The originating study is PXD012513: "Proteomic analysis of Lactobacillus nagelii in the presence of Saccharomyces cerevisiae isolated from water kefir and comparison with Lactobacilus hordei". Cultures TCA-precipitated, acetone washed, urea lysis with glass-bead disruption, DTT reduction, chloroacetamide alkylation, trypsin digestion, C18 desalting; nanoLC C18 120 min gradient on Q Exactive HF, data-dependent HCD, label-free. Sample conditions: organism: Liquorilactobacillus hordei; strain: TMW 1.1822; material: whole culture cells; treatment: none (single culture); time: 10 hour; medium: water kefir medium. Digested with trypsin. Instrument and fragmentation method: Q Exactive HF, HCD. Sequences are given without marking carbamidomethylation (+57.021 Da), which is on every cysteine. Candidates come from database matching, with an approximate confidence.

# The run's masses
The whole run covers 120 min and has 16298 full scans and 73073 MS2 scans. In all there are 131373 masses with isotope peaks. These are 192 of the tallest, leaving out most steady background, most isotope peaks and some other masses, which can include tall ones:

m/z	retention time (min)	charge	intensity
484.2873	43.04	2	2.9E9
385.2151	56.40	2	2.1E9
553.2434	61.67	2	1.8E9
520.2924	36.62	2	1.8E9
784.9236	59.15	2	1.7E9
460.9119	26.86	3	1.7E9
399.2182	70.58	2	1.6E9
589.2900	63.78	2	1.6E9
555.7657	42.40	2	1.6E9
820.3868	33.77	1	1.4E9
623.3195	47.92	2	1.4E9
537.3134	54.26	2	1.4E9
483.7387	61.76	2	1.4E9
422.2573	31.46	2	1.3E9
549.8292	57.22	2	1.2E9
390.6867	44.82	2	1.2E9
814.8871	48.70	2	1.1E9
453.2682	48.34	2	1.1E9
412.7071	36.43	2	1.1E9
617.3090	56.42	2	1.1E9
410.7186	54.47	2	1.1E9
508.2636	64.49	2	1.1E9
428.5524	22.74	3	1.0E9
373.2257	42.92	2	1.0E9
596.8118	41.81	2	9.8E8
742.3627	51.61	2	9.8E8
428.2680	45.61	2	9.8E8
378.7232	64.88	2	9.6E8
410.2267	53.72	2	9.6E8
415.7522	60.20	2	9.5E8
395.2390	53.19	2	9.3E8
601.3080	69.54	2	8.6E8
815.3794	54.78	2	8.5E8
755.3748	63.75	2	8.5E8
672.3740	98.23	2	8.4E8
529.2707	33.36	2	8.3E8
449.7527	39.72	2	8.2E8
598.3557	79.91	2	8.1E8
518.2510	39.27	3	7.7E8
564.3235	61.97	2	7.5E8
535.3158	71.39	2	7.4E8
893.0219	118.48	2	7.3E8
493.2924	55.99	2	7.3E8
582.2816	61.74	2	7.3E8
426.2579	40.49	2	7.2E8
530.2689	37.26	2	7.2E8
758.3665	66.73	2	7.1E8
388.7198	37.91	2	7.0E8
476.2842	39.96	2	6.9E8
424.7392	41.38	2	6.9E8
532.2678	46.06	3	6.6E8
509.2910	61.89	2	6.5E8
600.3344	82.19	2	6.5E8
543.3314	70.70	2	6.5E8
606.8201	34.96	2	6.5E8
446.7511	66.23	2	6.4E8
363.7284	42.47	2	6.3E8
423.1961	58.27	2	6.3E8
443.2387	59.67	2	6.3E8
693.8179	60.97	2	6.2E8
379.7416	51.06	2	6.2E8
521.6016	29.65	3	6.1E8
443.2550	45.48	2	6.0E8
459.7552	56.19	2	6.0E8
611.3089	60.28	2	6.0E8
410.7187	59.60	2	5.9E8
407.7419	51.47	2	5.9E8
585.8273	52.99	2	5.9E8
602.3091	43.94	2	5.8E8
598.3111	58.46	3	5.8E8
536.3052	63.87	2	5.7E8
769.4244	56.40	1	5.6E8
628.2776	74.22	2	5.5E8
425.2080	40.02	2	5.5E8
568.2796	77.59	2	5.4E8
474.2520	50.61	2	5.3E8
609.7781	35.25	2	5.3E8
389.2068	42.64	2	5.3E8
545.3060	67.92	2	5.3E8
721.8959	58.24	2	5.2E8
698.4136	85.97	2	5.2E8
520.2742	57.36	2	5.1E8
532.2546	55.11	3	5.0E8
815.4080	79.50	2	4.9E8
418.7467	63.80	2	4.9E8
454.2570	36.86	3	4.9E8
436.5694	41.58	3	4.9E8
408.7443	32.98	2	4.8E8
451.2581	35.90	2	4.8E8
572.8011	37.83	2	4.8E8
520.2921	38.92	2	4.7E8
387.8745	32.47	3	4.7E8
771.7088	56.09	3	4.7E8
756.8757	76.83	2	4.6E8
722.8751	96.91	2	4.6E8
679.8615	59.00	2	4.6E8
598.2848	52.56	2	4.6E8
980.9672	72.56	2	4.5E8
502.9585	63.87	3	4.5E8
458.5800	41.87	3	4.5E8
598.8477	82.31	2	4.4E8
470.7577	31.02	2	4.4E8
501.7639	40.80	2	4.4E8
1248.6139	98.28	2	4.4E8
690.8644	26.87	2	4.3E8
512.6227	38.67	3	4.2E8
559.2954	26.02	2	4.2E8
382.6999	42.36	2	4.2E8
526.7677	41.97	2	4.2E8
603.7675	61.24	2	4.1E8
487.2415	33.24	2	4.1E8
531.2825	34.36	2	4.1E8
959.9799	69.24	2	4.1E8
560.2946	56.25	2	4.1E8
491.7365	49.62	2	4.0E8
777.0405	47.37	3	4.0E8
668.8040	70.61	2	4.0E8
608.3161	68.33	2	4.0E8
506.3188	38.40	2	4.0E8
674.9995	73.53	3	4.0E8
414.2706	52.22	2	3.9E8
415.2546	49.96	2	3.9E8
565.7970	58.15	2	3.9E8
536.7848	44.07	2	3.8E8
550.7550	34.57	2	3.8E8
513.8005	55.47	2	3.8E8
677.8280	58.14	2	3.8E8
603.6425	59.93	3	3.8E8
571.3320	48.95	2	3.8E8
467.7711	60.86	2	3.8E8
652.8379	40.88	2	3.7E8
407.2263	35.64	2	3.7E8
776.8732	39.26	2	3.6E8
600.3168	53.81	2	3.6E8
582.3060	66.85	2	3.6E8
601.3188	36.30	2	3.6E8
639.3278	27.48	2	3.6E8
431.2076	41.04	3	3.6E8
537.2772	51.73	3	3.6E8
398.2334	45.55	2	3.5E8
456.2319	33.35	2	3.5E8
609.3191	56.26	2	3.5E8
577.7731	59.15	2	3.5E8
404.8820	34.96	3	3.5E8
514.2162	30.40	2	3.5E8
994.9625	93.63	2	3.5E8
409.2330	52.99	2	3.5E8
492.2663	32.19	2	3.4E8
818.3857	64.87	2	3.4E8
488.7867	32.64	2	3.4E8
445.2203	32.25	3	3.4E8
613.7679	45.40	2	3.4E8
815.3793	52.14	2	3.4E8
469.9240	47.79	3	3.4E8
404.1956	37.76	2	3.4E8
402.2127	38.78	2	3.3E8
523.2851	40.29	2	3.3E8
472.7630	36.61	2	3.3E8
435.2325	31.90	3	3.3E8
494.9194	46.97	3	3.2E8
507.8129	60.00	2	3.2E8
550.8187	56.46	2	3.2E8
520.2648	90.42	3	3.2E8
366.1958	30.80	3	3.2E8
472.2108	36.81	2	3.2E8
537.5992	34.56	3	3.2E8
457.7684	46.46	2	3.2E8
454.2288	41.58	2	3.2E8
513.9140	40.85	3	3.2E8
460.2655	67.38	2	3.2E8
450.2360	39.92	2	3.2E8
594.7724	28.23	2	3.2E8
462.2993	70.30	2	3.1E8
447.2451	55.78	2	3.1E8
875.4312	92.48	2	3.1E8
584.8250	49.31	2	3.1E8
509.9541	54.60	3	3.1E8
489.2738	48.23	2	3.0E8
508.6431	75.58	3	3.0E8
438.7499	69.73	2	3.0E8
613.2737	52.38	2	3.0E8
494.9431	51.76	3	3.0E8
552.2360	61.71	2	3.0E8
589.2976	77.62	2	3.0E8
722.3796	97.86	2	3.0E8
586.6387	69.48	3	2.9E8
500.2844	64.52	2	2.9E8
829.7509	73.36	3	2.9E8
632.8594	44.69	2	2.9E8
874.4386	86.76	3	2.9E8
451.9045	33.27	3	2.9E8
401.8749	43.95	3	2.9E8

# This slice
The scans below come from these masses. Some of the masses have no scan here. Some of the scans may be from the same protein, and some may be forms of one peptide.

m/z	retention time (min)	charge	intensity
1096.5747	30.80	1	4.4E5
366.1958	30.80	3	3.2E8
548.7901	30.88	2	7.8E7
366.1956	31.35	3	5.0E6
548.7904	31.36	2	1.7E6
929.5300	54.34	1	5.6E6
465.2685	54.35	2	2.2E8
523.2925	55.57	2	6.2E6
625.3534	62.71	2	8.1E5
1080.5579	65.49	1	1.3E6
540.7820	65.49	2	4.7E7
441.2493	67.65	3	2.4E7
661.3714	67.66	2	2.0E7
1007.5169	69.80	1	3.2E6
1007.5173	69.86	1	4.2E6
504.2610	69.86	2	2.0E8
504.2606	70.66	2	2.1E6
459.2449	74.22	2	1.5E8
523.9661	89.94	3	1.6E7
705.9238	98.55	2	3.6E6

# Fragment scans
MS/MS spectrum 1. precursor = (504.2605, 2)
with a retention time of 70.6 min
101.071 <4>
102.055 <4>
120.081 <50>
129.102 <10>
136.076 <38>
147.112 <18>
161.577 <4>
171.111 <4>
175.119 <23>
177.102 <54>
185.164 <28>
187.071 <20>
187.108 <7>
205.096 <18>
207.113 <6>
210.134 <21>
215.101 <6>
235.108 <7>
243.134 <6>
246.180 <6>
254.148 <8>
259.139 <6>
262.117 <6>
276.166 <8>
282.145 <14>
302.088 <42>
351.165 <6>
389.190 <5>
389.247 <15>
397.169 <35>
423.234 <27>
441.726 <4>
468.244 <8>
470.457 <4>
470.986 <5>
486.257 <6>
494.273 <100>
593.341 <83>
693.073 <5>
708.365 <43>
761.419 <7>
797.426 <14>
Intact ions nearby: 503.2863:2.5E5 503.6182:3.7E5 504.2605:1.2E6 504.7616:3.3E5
ID: EGLDVAFTR 0.99
Assignments: 102.055 [a1] | 120.081 [imm(F)] | 171.111 [internal GL] | 175.119 [y1] | 187.071 [b2] | 187.108 [internal DV-CO] | 215.101 [internal DV] | 259.139 [y2-NH3] | 276.166 [y2] | 282.145 [b3-H2O] | 397.169 [b4-H2O] | 423.234 [y3] | 494.273 [y4] | 593.341 [y5] | 708.365 [y6]

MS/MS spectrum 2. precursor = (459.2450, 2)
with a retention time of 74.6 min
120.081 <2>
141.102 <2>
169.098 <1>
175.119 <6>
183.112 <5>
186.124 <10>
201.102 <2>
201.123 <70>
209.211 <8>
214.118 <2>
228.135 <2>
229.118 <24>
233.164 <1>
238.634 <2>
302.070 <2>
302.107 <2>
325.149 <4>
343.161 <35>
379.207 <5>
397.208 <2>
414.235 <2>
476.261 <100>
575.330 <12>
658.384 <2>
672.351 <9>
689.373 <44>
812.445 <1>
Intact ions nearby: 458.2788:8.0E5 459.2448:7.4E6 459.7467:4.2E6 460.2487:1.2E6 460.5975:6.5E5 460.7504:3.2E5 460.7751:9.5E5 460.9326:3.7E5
ID: DLNVPGFR 0.99
Assignments: 120.081 [imm(F)] | 175.119 [y1] | 186.124 [internal NV-CO] | 201.123 [a2] | 214.118 [internal NV] | 228.135 [internal LN] | 229.118 [b2] | 238.634 [y4++] | 325.149 [b3-H2O] | 343.161 [b3] | 379.207 [y3] | 476.261 [y4] | 575.330 [y5] | 672.351 [y6-NH3] | 689.373 [y6]

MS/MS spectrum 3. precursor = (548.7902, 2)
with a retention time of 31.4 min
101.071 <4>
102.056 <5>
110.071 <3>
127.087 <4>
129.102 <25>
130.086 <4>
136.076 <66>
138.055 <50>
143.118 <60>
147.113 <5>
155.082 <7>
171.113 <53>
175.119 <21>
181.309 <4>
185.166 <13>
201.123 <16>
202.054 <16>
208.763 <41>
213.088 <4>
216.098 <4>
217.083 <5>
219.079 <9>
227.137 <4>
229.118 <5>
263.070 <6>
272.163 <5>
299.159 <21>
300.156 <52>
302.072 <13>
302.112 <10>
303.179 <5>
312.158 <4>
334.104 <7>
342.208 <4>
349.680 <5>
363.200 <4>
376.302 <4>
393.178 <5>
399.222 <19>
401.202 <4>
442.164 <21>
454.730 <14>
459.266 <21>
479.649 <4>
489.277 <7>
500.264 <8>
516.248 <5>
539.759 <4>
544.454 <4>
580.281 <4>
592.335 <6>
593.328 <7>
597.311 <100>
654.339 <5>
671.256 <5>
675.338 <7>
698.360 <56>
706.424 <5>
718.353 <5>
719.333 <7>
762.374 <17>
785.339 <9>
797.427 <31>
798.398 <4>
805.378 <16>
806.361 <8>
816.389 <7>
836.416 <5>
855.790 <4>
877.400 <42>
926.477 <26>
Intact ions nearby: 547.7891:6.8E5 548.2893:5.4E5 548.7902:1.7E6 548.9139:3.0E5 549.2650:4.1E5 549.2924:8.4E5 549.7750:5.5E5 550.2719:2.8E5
ID: GLEVTPHSTR 0.99
Assignments: 102.056 [imm(E)] | 110.071 [imm(H)] | 143.118 [a2] | 171.113 [b2] | 175.119 [y1] | 201.123 [internal VT] | 229.118 [internal EV] | 272.163 [a3] | 299.159 [y5++] | 300.156 [b3] | 349.680 [y6++] | 363.200 [y3] | 399.222 [b4] | 454.730 [y8-H2O++] | 580.281 [y5-NH3] | 597.311 [y5] | 698.360 [y6] | 797.427 [y7] | 926.477 [y8]

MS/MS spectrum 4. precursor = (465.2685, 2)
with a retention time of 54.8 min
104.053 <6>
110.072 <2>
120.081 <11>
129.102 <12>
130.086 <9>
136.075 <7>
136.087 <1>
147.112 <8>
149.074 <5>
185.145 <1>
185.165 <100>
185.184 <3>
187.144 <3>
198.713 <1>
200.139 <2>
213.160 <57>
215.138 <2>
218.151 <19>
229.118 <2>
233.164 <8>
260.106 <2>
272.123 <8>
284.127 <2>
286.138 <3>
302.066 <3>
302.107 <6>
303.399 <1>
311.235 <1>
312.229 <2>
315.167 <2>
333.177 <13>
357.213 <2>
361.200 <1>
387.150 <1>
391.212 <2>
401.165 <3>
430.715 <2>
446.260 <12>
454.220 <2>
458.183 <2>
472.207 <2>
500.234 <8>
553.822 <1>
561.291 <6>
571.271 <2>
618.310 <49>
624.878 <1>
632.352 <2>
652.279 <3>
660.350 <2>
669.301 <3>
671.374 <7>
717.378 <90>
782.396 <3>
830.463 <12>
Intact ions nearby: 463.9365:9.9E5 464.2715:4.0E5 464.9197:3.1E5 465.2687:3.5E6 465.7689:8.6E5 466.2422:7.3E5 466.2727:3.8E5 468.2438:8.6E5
ID: VLVGDIDAK 0.99
Assignments: 129.102 [y1-H2O] | 130.086 [y1-NH3] | 147.112 [y1] | 185.165 [a2] | 200.139 [y2-H2O] | 213.160 [b2] | 218.151 [y2] | 229.118 [internal DI] | 272.123 [internal VGD] | 286.138 [internal GDI] | 312.229 [b3] | 315.167 [y3-H2O] | 333.177 [y3] | 401.165 [internal GDID] | 446.260 [y4] | 561.291 [y5] | 618.310 [y6] | 717.378 [y7] | 830.463 [y8]

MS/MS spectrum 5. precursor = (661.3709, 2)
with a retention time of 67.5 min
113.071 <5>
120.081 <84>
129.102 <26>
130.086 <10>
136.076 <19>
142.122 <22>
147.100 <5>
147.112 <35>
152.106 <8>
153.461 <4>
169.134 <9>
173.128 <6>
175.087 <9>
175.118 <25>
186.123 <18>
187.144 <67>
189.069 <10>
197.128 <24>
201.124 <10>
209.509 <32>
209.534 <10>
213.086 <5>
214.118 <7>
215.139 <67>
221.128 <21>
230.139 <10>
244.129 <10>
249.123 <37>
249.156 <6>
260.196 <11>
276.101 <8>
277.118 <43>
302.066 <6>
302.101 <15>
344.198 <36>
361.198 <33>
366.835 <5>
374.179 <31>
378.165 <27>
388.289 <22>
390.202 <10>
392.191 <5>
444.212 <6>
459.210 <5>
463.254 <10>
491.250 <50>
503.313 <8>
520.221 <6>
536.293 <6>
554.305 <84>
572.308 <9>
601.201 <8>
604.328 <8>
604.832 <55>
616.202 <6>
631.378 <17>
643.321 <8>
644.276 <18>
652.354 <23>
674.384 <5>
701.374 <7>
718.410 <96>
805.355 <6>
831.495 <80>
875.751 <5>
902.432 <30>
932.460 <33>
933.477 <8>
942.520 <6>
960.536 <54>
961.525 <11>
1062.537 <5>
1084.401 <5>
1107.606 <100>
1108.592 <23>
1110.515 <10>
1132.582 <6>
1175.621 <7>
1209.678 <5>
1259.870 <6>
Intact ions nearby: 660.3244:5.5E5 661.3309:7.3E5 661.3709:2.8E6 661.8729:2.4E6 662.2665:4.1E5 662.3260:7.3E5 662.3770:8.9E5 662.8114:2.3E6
ID: LTFEISQDKIK 0.99
Assignments: 120.081 [imm(F)] | 129.102 [y1-H2O] | 130.086 [y1-NH3] | 147.112 [y1] | 173.128 [internal IS-CO] | 187.144 [a2] | 197.128 [b2-H2O] | 201.124 [internal IS] | 215.139 [b2] | 221.128 [internal TF-CO] | 244.129 [internal DK] | 249.123 [internal TF] | 260.196 [y2] | 277.118 [internal FE] | 344.198 [b3-H2O] | 378.165 [internal TFE] | 388.289 [y3] | 390.202 [internal FEI] | 444.212 [internal ISQD] | 463.254 [a4] | 491.250 [b4] | 503.313 [y4] | 554.305 [y9++] | 604.328 [b5] | 604.832 [y10++] | 631.378 [y5] | 652.354 [precursor-H2O++] | 701.374 [y6-NH3] | 718.410 [y6] | 831.495 [y7] | 942.520 [y8-H2O] | 960.536 [y8] | 1062.537 [b9] | 1107.606 [y9] | 1175.621 [b10]

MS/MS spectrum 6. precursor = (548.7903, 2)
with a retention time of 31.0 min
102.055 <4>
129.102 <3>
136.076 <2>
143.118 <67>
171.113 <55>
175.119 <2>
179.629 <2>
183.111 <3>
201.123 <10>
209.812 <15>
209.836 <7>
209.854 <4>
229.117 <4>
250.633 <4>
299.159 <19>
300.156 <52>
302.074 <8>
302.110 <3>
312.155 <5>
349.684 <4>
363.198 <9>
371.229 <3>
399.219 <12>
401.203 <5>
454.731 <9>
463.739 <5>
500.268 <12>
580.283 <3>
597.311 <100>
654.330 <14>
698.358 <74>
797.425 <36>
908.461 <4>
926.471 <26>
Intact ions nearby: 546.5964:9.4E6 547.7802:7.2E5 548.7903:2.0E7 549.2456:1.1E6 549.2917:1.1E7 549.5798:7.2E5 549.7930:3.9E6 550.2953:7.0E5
Same precursor as scan 3 and at about the same time. Recurring here: that scan's y1, y3, y5, y5++, y6, y6++, y7 and y8.
ID: GLEVTPHSTR 0.99
Assignments: 102.055 [imm(E)] | 143.118 [a2] | 171.113 [b2] | 175.119 [y1] | 183.111 [internal VT-H2O] | 201.123 [internal VT] | 229.117 [internal EV] | 299.159 [y5++] | 300.156 [b3] | 349.684 [y6++] | 363.198 [y3] | 371.229 [a4] | 399.219 [b4] | 454.731 [y8-H2O++] | 463.739 [y8++] | 500.268 [b5] | 580.283 [y5-NH3] | 597.311 [y5] | 698.358 [y6] | 797.425 [y7] | 908.461 [y8-H2O] | 926.471 [y8]

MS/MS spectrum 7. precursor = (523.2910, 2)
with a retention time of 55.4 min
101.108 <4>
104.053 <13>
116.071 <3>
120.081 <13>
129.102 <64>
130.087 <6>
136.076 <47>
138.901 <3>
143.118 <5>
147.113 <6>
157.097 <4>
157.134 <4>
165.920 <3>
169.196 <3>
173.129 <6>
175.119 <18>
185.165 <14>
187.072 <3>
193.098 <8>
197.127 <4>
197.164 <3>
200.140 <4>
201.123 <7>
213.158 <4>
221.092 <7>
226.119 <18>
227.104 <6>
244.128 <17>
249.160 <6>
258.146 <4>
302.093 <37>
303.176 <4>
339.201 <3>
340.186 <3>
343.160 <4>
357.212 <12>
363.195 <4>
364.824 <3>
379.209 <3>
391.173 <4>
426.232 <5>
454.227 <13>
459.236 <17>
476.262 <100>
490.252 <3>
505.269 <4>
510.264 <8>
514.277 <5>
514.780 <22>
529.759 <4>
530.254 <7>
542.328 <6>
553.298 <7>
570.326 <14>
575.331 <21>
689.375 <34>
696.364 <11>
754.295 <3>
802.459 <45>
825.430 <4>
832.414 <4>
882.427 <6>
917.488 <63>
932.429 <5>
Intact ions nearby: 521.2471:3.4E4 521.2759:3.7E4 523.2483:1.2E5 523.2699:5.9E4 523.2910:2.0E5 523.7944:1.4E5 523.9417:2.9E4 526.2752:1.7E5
Compared with scan 2, the neutral mass is about 128.09 Da heavier. Recurring here: scan 2's y1, y3, y4, y5 and y6. Moved by the same mass: that scan's b2 to 357.212 (b3 here).
ID: KDLNVPGFR 0.99
Assignments: 101.108 [a1] | 120.081 [imm(F)] | 175.119 [y1] | 197.127 [internal VP] | 226.119 [b2-H2O] | 227.104 [b2-NH3] | 244.128 [b2] | 339.201 [b3-H2O] | 340.186 [b3-NH3] | 343.160 [internal DLN] | 357.212 [b3] | 379.209 [y3] | 454.227 [b4-NH3] | 459.236 [y4-NH3] | 476.262 [y4] | 514.780 [precursor-NH3++] | 542.328 [a5] | 553.298 [b5-NH3] | 570.326 [b5] | 575.331 [y5] | 689.375 [y6] | 802.459 [y7] | 917.488 [y8]

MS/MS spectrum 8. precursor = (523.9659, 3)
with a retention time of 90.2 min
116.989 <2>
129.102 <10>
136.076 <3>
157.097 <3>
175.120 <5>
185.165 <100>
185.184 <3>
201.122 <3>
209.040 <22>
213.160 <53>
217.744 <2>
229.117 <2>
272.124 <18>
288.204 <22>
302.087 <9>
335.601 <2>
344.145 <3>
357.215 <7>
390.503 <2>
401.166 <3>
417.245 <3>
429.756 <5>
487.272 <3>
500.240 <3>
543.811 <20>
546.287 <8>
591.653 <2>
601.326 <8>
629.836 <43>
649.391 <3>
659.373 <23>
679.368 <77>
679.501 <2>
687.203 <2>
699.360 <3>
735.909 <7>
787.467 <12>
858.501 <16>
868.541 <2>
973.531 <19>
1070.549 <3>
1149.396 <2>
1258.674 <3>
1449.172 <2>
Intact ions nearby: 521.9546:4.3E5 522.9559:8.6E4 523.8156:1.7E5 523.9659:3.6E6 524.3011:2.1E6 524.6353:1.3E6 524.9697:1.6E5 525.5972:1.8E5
Compared with scan 4, the neutral mass is about 640.35 Da heavier. Shared peaks include scan 4's b2. Shifted by that mass: scan 4's y1 to 787.467 (y6 here), y2 to 858.501 (y7 here), y3 to 973.531 (y8 here), y6 to 1258.674 (y11 here).
ID: VLVGDIDAKLEELR 0.99
Assignments: 129.102 [internal VG-CO] | 157.097 [internal VG] | 175.120 [y1] | 185.165 [a2] | 201.122 [internal DI-CO] | 213.160 [b2] | 229.117 [internal DI] | 272.124 [internal VGD] | 288.204 [y2] | 344.145 [internal DID] | 401.166 [internal GDID] | 417.245 [y3] | 429.756 [y7++] | 487.272 [y8++] | 543.811 [y9++] | 546.287 [y4] | 601.326 [y10++] | 629.836 [y11++] | 659.373 [y5] | 679.368 [y12++] | 735.909 [y13++] | 787.467 [y6] | 858.501 [y7] | 973.531 [y8] | 1258.674 [y11]

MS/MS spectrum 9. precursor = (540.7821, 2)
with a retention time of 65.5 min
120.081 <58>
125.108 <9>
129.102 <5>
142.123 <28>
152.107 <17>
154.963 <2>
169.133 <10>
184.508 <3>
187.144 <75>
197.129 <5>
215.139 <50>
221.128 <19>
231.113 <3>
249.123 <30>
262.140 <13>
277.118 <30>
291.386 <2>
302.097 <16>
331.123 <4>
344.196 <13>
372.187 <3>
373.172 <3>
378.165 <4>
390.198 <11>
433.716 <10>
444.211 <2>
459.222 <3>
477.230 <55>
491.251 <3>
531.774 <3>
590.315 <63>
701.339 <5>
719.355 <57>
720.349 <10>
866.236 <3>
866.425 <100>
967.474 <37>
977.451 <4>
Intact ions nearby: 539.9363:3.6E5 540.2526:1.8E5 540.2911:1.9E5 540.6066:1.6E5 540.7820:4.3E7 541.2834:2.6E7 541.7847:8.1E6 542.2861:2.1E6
Relative to scan 5, this peptide measures about 241.18 Da lighter. Recurring here: scan 5's b2 and b4. Moved by the same mass: that scan's y4 to 262.140 (y2 here), y5 to 390.198 (y3 here), y6 to 477.230 (y4 here), y7 to 590.315 (y5 here), y8 to 719.355 (y6 here).
ID: LTFEISQDK 0.99
Assignments: 120.081 [imm(F)] | 129.102 [y1-H2O] | 187.144 [a2] | 197.129 [b2-H2O] | 215.139 [b2] | 221.128 [internal TF-CO] | 231.113 [internal TF-H2O] | 249.123 [internal TF] | 262.140 [y2] | 277.118 [internal FE] | 331.123 [internal SQD] | 344.196 [b3-H2O] | 372.187 [y3-H2O] | 373.172 [y3-NH3] | 378.165 [internal TFE] | 390.198 [y3] | 433.716 [y7++] | 444.211 [internal ISQD] | 459.222 [y4-H2O] | 477.230 [y4] | 491.251 [b4] | 531.774 [precursor-H2O++] | 590.315 [y5] | 719.355 [y6] | 866.425 [y7] | 967.474 [y8]

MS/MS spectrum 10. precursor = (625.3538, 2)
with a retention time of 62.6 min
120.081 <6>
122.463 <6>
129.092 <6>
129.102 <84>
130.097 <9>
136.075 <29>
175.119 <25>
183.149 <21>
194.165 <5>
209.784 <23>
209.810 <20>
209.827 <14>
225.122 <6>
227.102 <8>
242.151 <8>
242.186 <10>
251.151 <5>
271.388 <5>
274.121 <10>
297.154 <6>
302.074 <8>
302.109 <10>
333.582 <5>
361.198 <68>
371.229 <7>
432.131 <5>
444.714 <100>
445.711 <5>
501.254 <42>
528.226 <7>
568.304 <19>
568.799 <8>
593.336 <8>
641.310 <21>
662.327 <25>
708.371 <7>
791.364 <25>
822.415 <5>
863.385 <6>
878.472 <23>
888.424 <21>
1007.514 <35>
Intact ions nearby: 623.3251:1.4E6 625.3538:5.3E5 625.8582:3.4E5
ID: IKEGLDVAFTR at M+1 0.99
Assignments: 120.081 [imm(F)] | 175.119 [y1] | 242.186 [b2] | 371.229 [b3] | 568.304 [y10++] | 593.336 [y5] | 708.371 [y6] | 878.472 [y8] | 1007.514 [y9]

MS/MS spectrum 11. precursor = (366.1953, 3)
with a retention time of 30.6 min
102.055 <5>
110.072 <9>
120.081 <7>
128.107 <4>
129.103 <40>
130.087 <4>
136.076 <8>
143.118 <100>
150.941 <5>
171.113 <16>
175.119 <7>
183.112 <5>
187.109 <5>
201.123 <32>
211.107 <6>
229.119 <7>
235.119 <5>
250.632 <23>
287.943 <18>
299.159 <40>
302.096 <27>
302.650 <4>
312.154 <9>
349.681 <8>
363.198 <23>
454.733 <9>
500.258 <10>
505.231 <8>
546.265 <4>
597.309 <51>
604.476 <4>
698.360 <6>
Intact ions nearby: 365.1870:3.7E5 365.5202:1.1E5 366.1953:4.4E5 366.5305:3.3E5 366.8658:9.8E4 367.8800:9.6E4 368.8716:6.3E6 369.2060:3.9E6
The same neutral mass as scan 3, in a different charge state. The peaks in common include scan 3's b2, y1, y3, y5, y5++, y6 and y6++.
ID: GLEVTPHSTR 0.99
Assignments: 102.055 [imm(E)] | 110.072 [imm(H)] | 143.118 [a2] | 171.113 [b2] | 175.119 [y1] | 183.112 [internal VT-H2O] | 201.123 [internal VT] | 211.107 [internal EV-H2O] | 229.119 [internal EV] | 235.119 [internal PH] | 250.632 [y4++] | 299.159 [y5++] | 349.681 [y6++] | 363.198 [y3] | 454.733 [y8-H2O++] | 500.258 [y4] | 597.309 [y5] | 698.360 [y6]

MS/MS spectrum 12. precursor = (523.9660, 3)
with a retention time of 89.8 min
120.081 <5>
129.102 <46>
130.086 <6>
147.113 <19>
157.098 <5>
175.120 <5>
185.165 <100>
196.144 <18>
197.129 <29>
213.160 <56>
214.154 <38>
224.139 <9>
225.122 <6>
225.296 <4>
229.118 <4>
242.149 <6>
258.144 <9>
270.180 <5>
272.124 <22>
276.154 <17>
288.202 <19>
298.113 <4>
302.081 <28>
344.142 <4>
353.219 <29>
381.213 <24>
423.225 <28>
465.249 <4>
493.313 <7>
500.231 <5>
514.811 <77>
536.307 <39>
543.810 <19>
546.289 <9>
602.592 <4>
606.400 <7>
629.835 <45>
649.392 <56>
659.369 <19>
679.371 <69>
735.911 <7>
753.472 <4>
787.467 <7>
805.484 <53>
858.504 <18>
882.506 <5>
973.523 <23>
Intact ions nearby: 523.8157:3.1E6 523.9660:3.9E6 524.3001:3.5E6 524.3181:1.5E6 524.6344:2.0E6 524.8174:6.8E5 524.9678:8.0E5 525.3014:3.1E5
The same precursor as scan 8 and at about the same time. The peaks in common include that scan's y5, y6, y7, y8, y9++, y11++, y12++ and y13++.
ID: VLVGDIDAKLEELR 0.99
Assignments: 175.120 [y1] | 185.165 [a2] | 213.160 [b2] | 270.180 [internal LVG] | 272.124 [internal VGD] | 288.202 [y2] | 344.142 [internal DID] | 543.810 [y9++] | 546.289 [y4] | 629.835 [y11++] | 659.369 [y5] | 679.371 [y12++] | 735.911 [y13++] | 787.467 [y6] | 858.504 [y7] | 973.523 [y8]

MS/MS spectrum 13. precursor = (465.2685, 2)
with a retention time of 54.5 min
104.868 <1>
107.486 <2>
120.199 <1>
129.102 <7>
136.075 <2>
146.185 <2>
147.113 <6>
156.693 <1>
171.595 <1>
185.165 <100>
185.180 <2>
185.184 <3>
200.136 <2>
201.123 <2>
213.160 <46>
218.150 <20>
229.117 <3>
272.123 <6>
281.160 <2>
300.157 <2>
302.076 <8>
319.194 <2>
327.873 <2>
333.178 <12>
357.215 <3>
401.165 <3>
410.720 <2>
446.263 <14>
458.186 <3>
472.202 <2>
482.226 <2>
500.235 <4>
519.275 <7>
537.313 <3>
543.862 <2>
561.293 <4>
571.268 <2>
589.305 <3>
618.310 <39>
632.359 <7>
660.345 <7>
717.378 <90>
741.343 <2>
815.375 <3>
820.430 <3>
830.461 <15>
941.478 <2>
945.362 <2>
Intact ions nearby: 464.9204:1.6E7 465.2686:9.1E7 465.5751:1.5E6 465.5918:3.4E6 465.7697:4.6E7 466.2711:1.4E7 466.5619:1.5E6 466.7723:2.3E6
The same precursor as scan 4 and at about the same time. Shared peaks include that scan's y1, y2, y3, y4, y5, y6, y7 and y8.
ID: VLVGDIDAK 0.99
Assignments: 129.102 [y1-H2O] | 147.113 [y1] | 185.165 [a2] | 201.123 [y2-NH3] | 213.160 [b2] | 218.150 [y2] | 229.117 [internal DI] | 272.123 [internal VGD] | 300.157 [internal IDA] | 333.178 [y3] | 401.165 [internal GDID] | 446.263 [y4] | 561.293 [y5] | 618.310 [y6] | 717.378 [y7] | 830.461 [y8]

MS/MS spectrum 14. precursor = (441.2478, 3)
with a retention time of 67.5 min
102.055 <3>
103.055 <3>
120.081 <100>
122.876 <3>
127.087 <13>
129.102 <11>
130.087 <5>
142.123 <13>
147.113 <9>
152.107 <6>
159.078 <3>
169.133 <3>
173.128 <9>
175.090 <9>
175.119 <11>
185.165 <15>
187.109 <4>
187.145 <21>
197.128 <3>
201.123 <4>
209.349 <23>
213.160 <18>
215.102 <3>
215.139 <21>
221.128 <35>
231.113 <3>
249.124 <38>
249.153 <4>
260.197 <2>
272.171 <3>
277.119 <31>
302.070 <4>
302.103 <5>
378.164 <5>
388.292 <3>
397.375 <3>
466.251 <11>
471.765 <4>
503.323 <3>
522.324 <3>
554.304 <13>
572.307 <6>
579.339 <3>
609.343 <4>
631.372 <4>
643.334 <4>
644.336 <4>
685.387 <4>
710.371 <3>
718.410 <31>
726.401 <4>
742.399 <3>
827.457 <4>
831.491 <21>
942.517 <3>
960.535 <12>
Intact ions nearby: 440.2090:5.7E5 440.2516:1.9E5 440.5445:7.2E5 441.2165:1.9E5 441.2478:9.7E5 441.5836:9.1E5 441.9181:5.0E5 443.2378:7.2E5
The same neutral mass as scan 5, in a different charge state and at about the same time. Recurring here: scan 5's y2, y3, y4, y5, y6, y7, y8 and y9++.
ID: LTFEISQDKIK 0.99
Assignments: 102.055 [imm(E)] | 120.081 [imm(F)] | 129.102 [y1-H2O] | 130.087 [y1-NH3] | 147.113 [y1] | 173.128 [internal IS-CO] | 187.145 [a2] | 197.128 [b2-H2O] | 201.123 [internal IS] | 215.139 [b2] | 221.128 [internal TF-CO] | 231.113 [internal TF-H2O] | 249.124 [internal TF] | 260.197 [y2] | 277.119 [internal FE] | 378.164 [internal TFE] | 388.292 [y3] | 471.765 [y8-H2O++] | 503.323 [y4] | 554.304 [y9++] | 631.372 [y5] | 718.410 [y6] | 831.491 [y7] | 942.517 [y8-H2O] | 960.535 [y8]

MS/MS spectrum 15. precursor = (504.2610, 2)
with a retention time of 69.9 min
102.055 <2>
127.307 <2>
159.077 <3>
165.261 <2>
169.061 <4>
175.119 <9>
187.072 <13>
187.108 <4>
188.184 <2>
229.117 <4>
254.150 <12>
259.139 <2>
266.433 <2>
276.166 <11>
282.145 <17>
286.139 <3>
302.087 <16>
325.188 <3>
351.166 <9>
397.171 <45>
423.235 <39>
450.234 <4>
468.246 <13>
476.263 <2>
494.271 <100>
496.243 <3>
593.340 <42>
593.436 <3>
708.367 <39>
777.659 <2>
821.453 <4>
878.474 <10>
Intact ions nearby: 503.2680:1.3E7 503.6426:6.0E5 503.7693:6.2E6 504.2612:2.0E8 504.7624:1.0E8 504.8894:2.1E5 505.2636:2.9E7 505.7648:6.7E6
Same precursor as scan 1. Shared peaks include that scan's b2, y1, y2, y3, y4, y5 and y6.
ID: EGLDVAFTR 0.99
Assignments: 102.055 [a1] | 159.077 [a2] | 169.061 [b2-H2O] | 175.119 [y1] | 187.072 [b2] | 229.117 [internal LD] | 259.139 [y2-NH3] | 276.166 [y2] | 282.145 [b3-H2O] | 286.139 [internal GLD] | 397.171 [b4-H2O] | 423.235 [y3] | 476.263 [y4-H2O] | 494.271 [y4] | 496.243 [b5-H2O] | 593.340 [y5] | 708.367 [y6] | 821.453 [y7] | 878.474 [y8]

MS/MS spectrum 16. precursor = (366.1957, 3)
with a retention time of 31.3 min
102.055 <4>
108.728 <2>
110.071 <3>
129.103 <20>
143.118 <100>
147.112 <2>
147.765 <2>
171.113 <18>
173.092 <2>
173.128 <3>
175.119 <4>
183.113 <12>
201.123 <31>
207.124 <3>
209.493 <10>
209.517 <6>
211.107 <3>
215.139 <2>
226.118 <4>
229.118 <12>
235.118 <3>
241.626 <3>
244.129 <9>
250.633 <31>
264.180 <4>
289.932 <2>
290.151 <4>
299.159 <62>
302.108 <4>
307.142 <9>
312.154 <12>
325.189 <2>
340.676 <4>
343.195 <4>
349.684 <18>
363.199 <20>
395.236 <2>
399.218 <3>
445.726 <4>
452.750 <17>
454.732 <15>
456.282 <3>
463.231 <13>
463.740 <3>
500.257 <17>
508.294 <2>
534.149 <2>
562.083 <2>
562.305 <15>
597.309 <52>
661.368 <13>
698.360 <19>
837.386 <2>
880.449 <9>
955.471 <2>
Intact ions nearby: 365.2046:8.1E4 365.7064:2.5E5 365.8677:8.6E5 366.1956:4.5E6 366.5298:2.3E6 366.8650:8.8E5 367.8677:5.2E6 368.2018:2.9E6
Same neutral mass as scan 3, at another charge and at about the same time. The peaks in common include scan 3's b2, b4, y1, y3, y5, y5++, y6 and y6++.
ID: GLEVTPHSTR 0.99
Assignments: 102.055 [imm(E)] | 110.071 [imm(H)] | 143.118 [a2] | 171.113 [b2] | 173.128 [internal VT-CO] | 175.119 [y1] | 183.113 [internal VT-H2O] | 201.123 [internal VT] | 207.124 [internal PH-CO] | 211.107 [internal EV-H2O] | 229.118 [internal EV] | 235.118 [internal PH] | 241.626 [y4-H2O++] | 250.633 [y4++] | 290.151 [y5-H2O++] | 299.159 [y5++] | 340.676 [y6-H2O++] | 349.684 [y6++] | 363.199 [y3] | 399.218 [b4] | 454.732 [y8-H2O++] | 463.740 [y8++] | 500.257 [y4] | 597.309 [y5] | 698.360 [y6]

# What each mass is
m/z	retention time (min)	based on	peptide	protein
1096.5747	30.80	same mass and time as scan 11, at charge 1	GLEVTPHSTR	tig
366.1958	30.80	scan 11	GLEVTPHSTR	tig
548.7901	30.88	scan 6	GLEVTPHSTR	tig
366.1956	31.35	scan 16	GLEVTPHSTR	tig
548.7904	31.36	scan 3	GLEVTPHSTR	tig
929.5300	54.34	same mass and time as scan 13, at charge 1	VLVGDIDAK	tig
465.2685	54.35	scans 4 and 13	VLVGDIDAK	tig
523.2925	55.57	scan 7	KDLNVPGFR	tig
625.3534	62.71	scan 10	IKEGLDVAFTR at M+1	tig
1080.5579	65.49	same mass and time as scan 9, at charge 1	LTFEISQDK	tig
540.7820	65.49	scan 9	LTFEISQDK	tig
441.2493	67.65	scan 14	LTFEISQDKIK	tig
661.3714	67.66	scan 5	LTFEISQDKIK	tig
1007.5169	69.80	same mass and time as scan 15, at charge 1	EGLDVAFTR	tig
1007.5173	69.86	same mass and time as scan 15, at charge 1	EGLDVAFTR	tig
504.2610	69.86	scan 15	EGLDVAFTR	tig
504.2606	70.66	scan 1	EGLDVAFTR	tig
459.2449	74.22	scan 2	DLNVPGFR	tig
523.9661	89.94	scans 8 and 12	VLVGDIDAKLEELR	tig
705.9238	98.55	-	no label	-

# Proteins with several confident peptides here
- Scans 1, 2, 3, 4, 5, 6, 7, 8, 9, 10, 11, 12, 13, 14, 15 and 16: 9 peptides of Trigger factor (tig, A0A3S6QQN0, Liquorilactobacillus hordei). These scans cover residues 15-34, 37-45 and 123-146 of its 434 residues.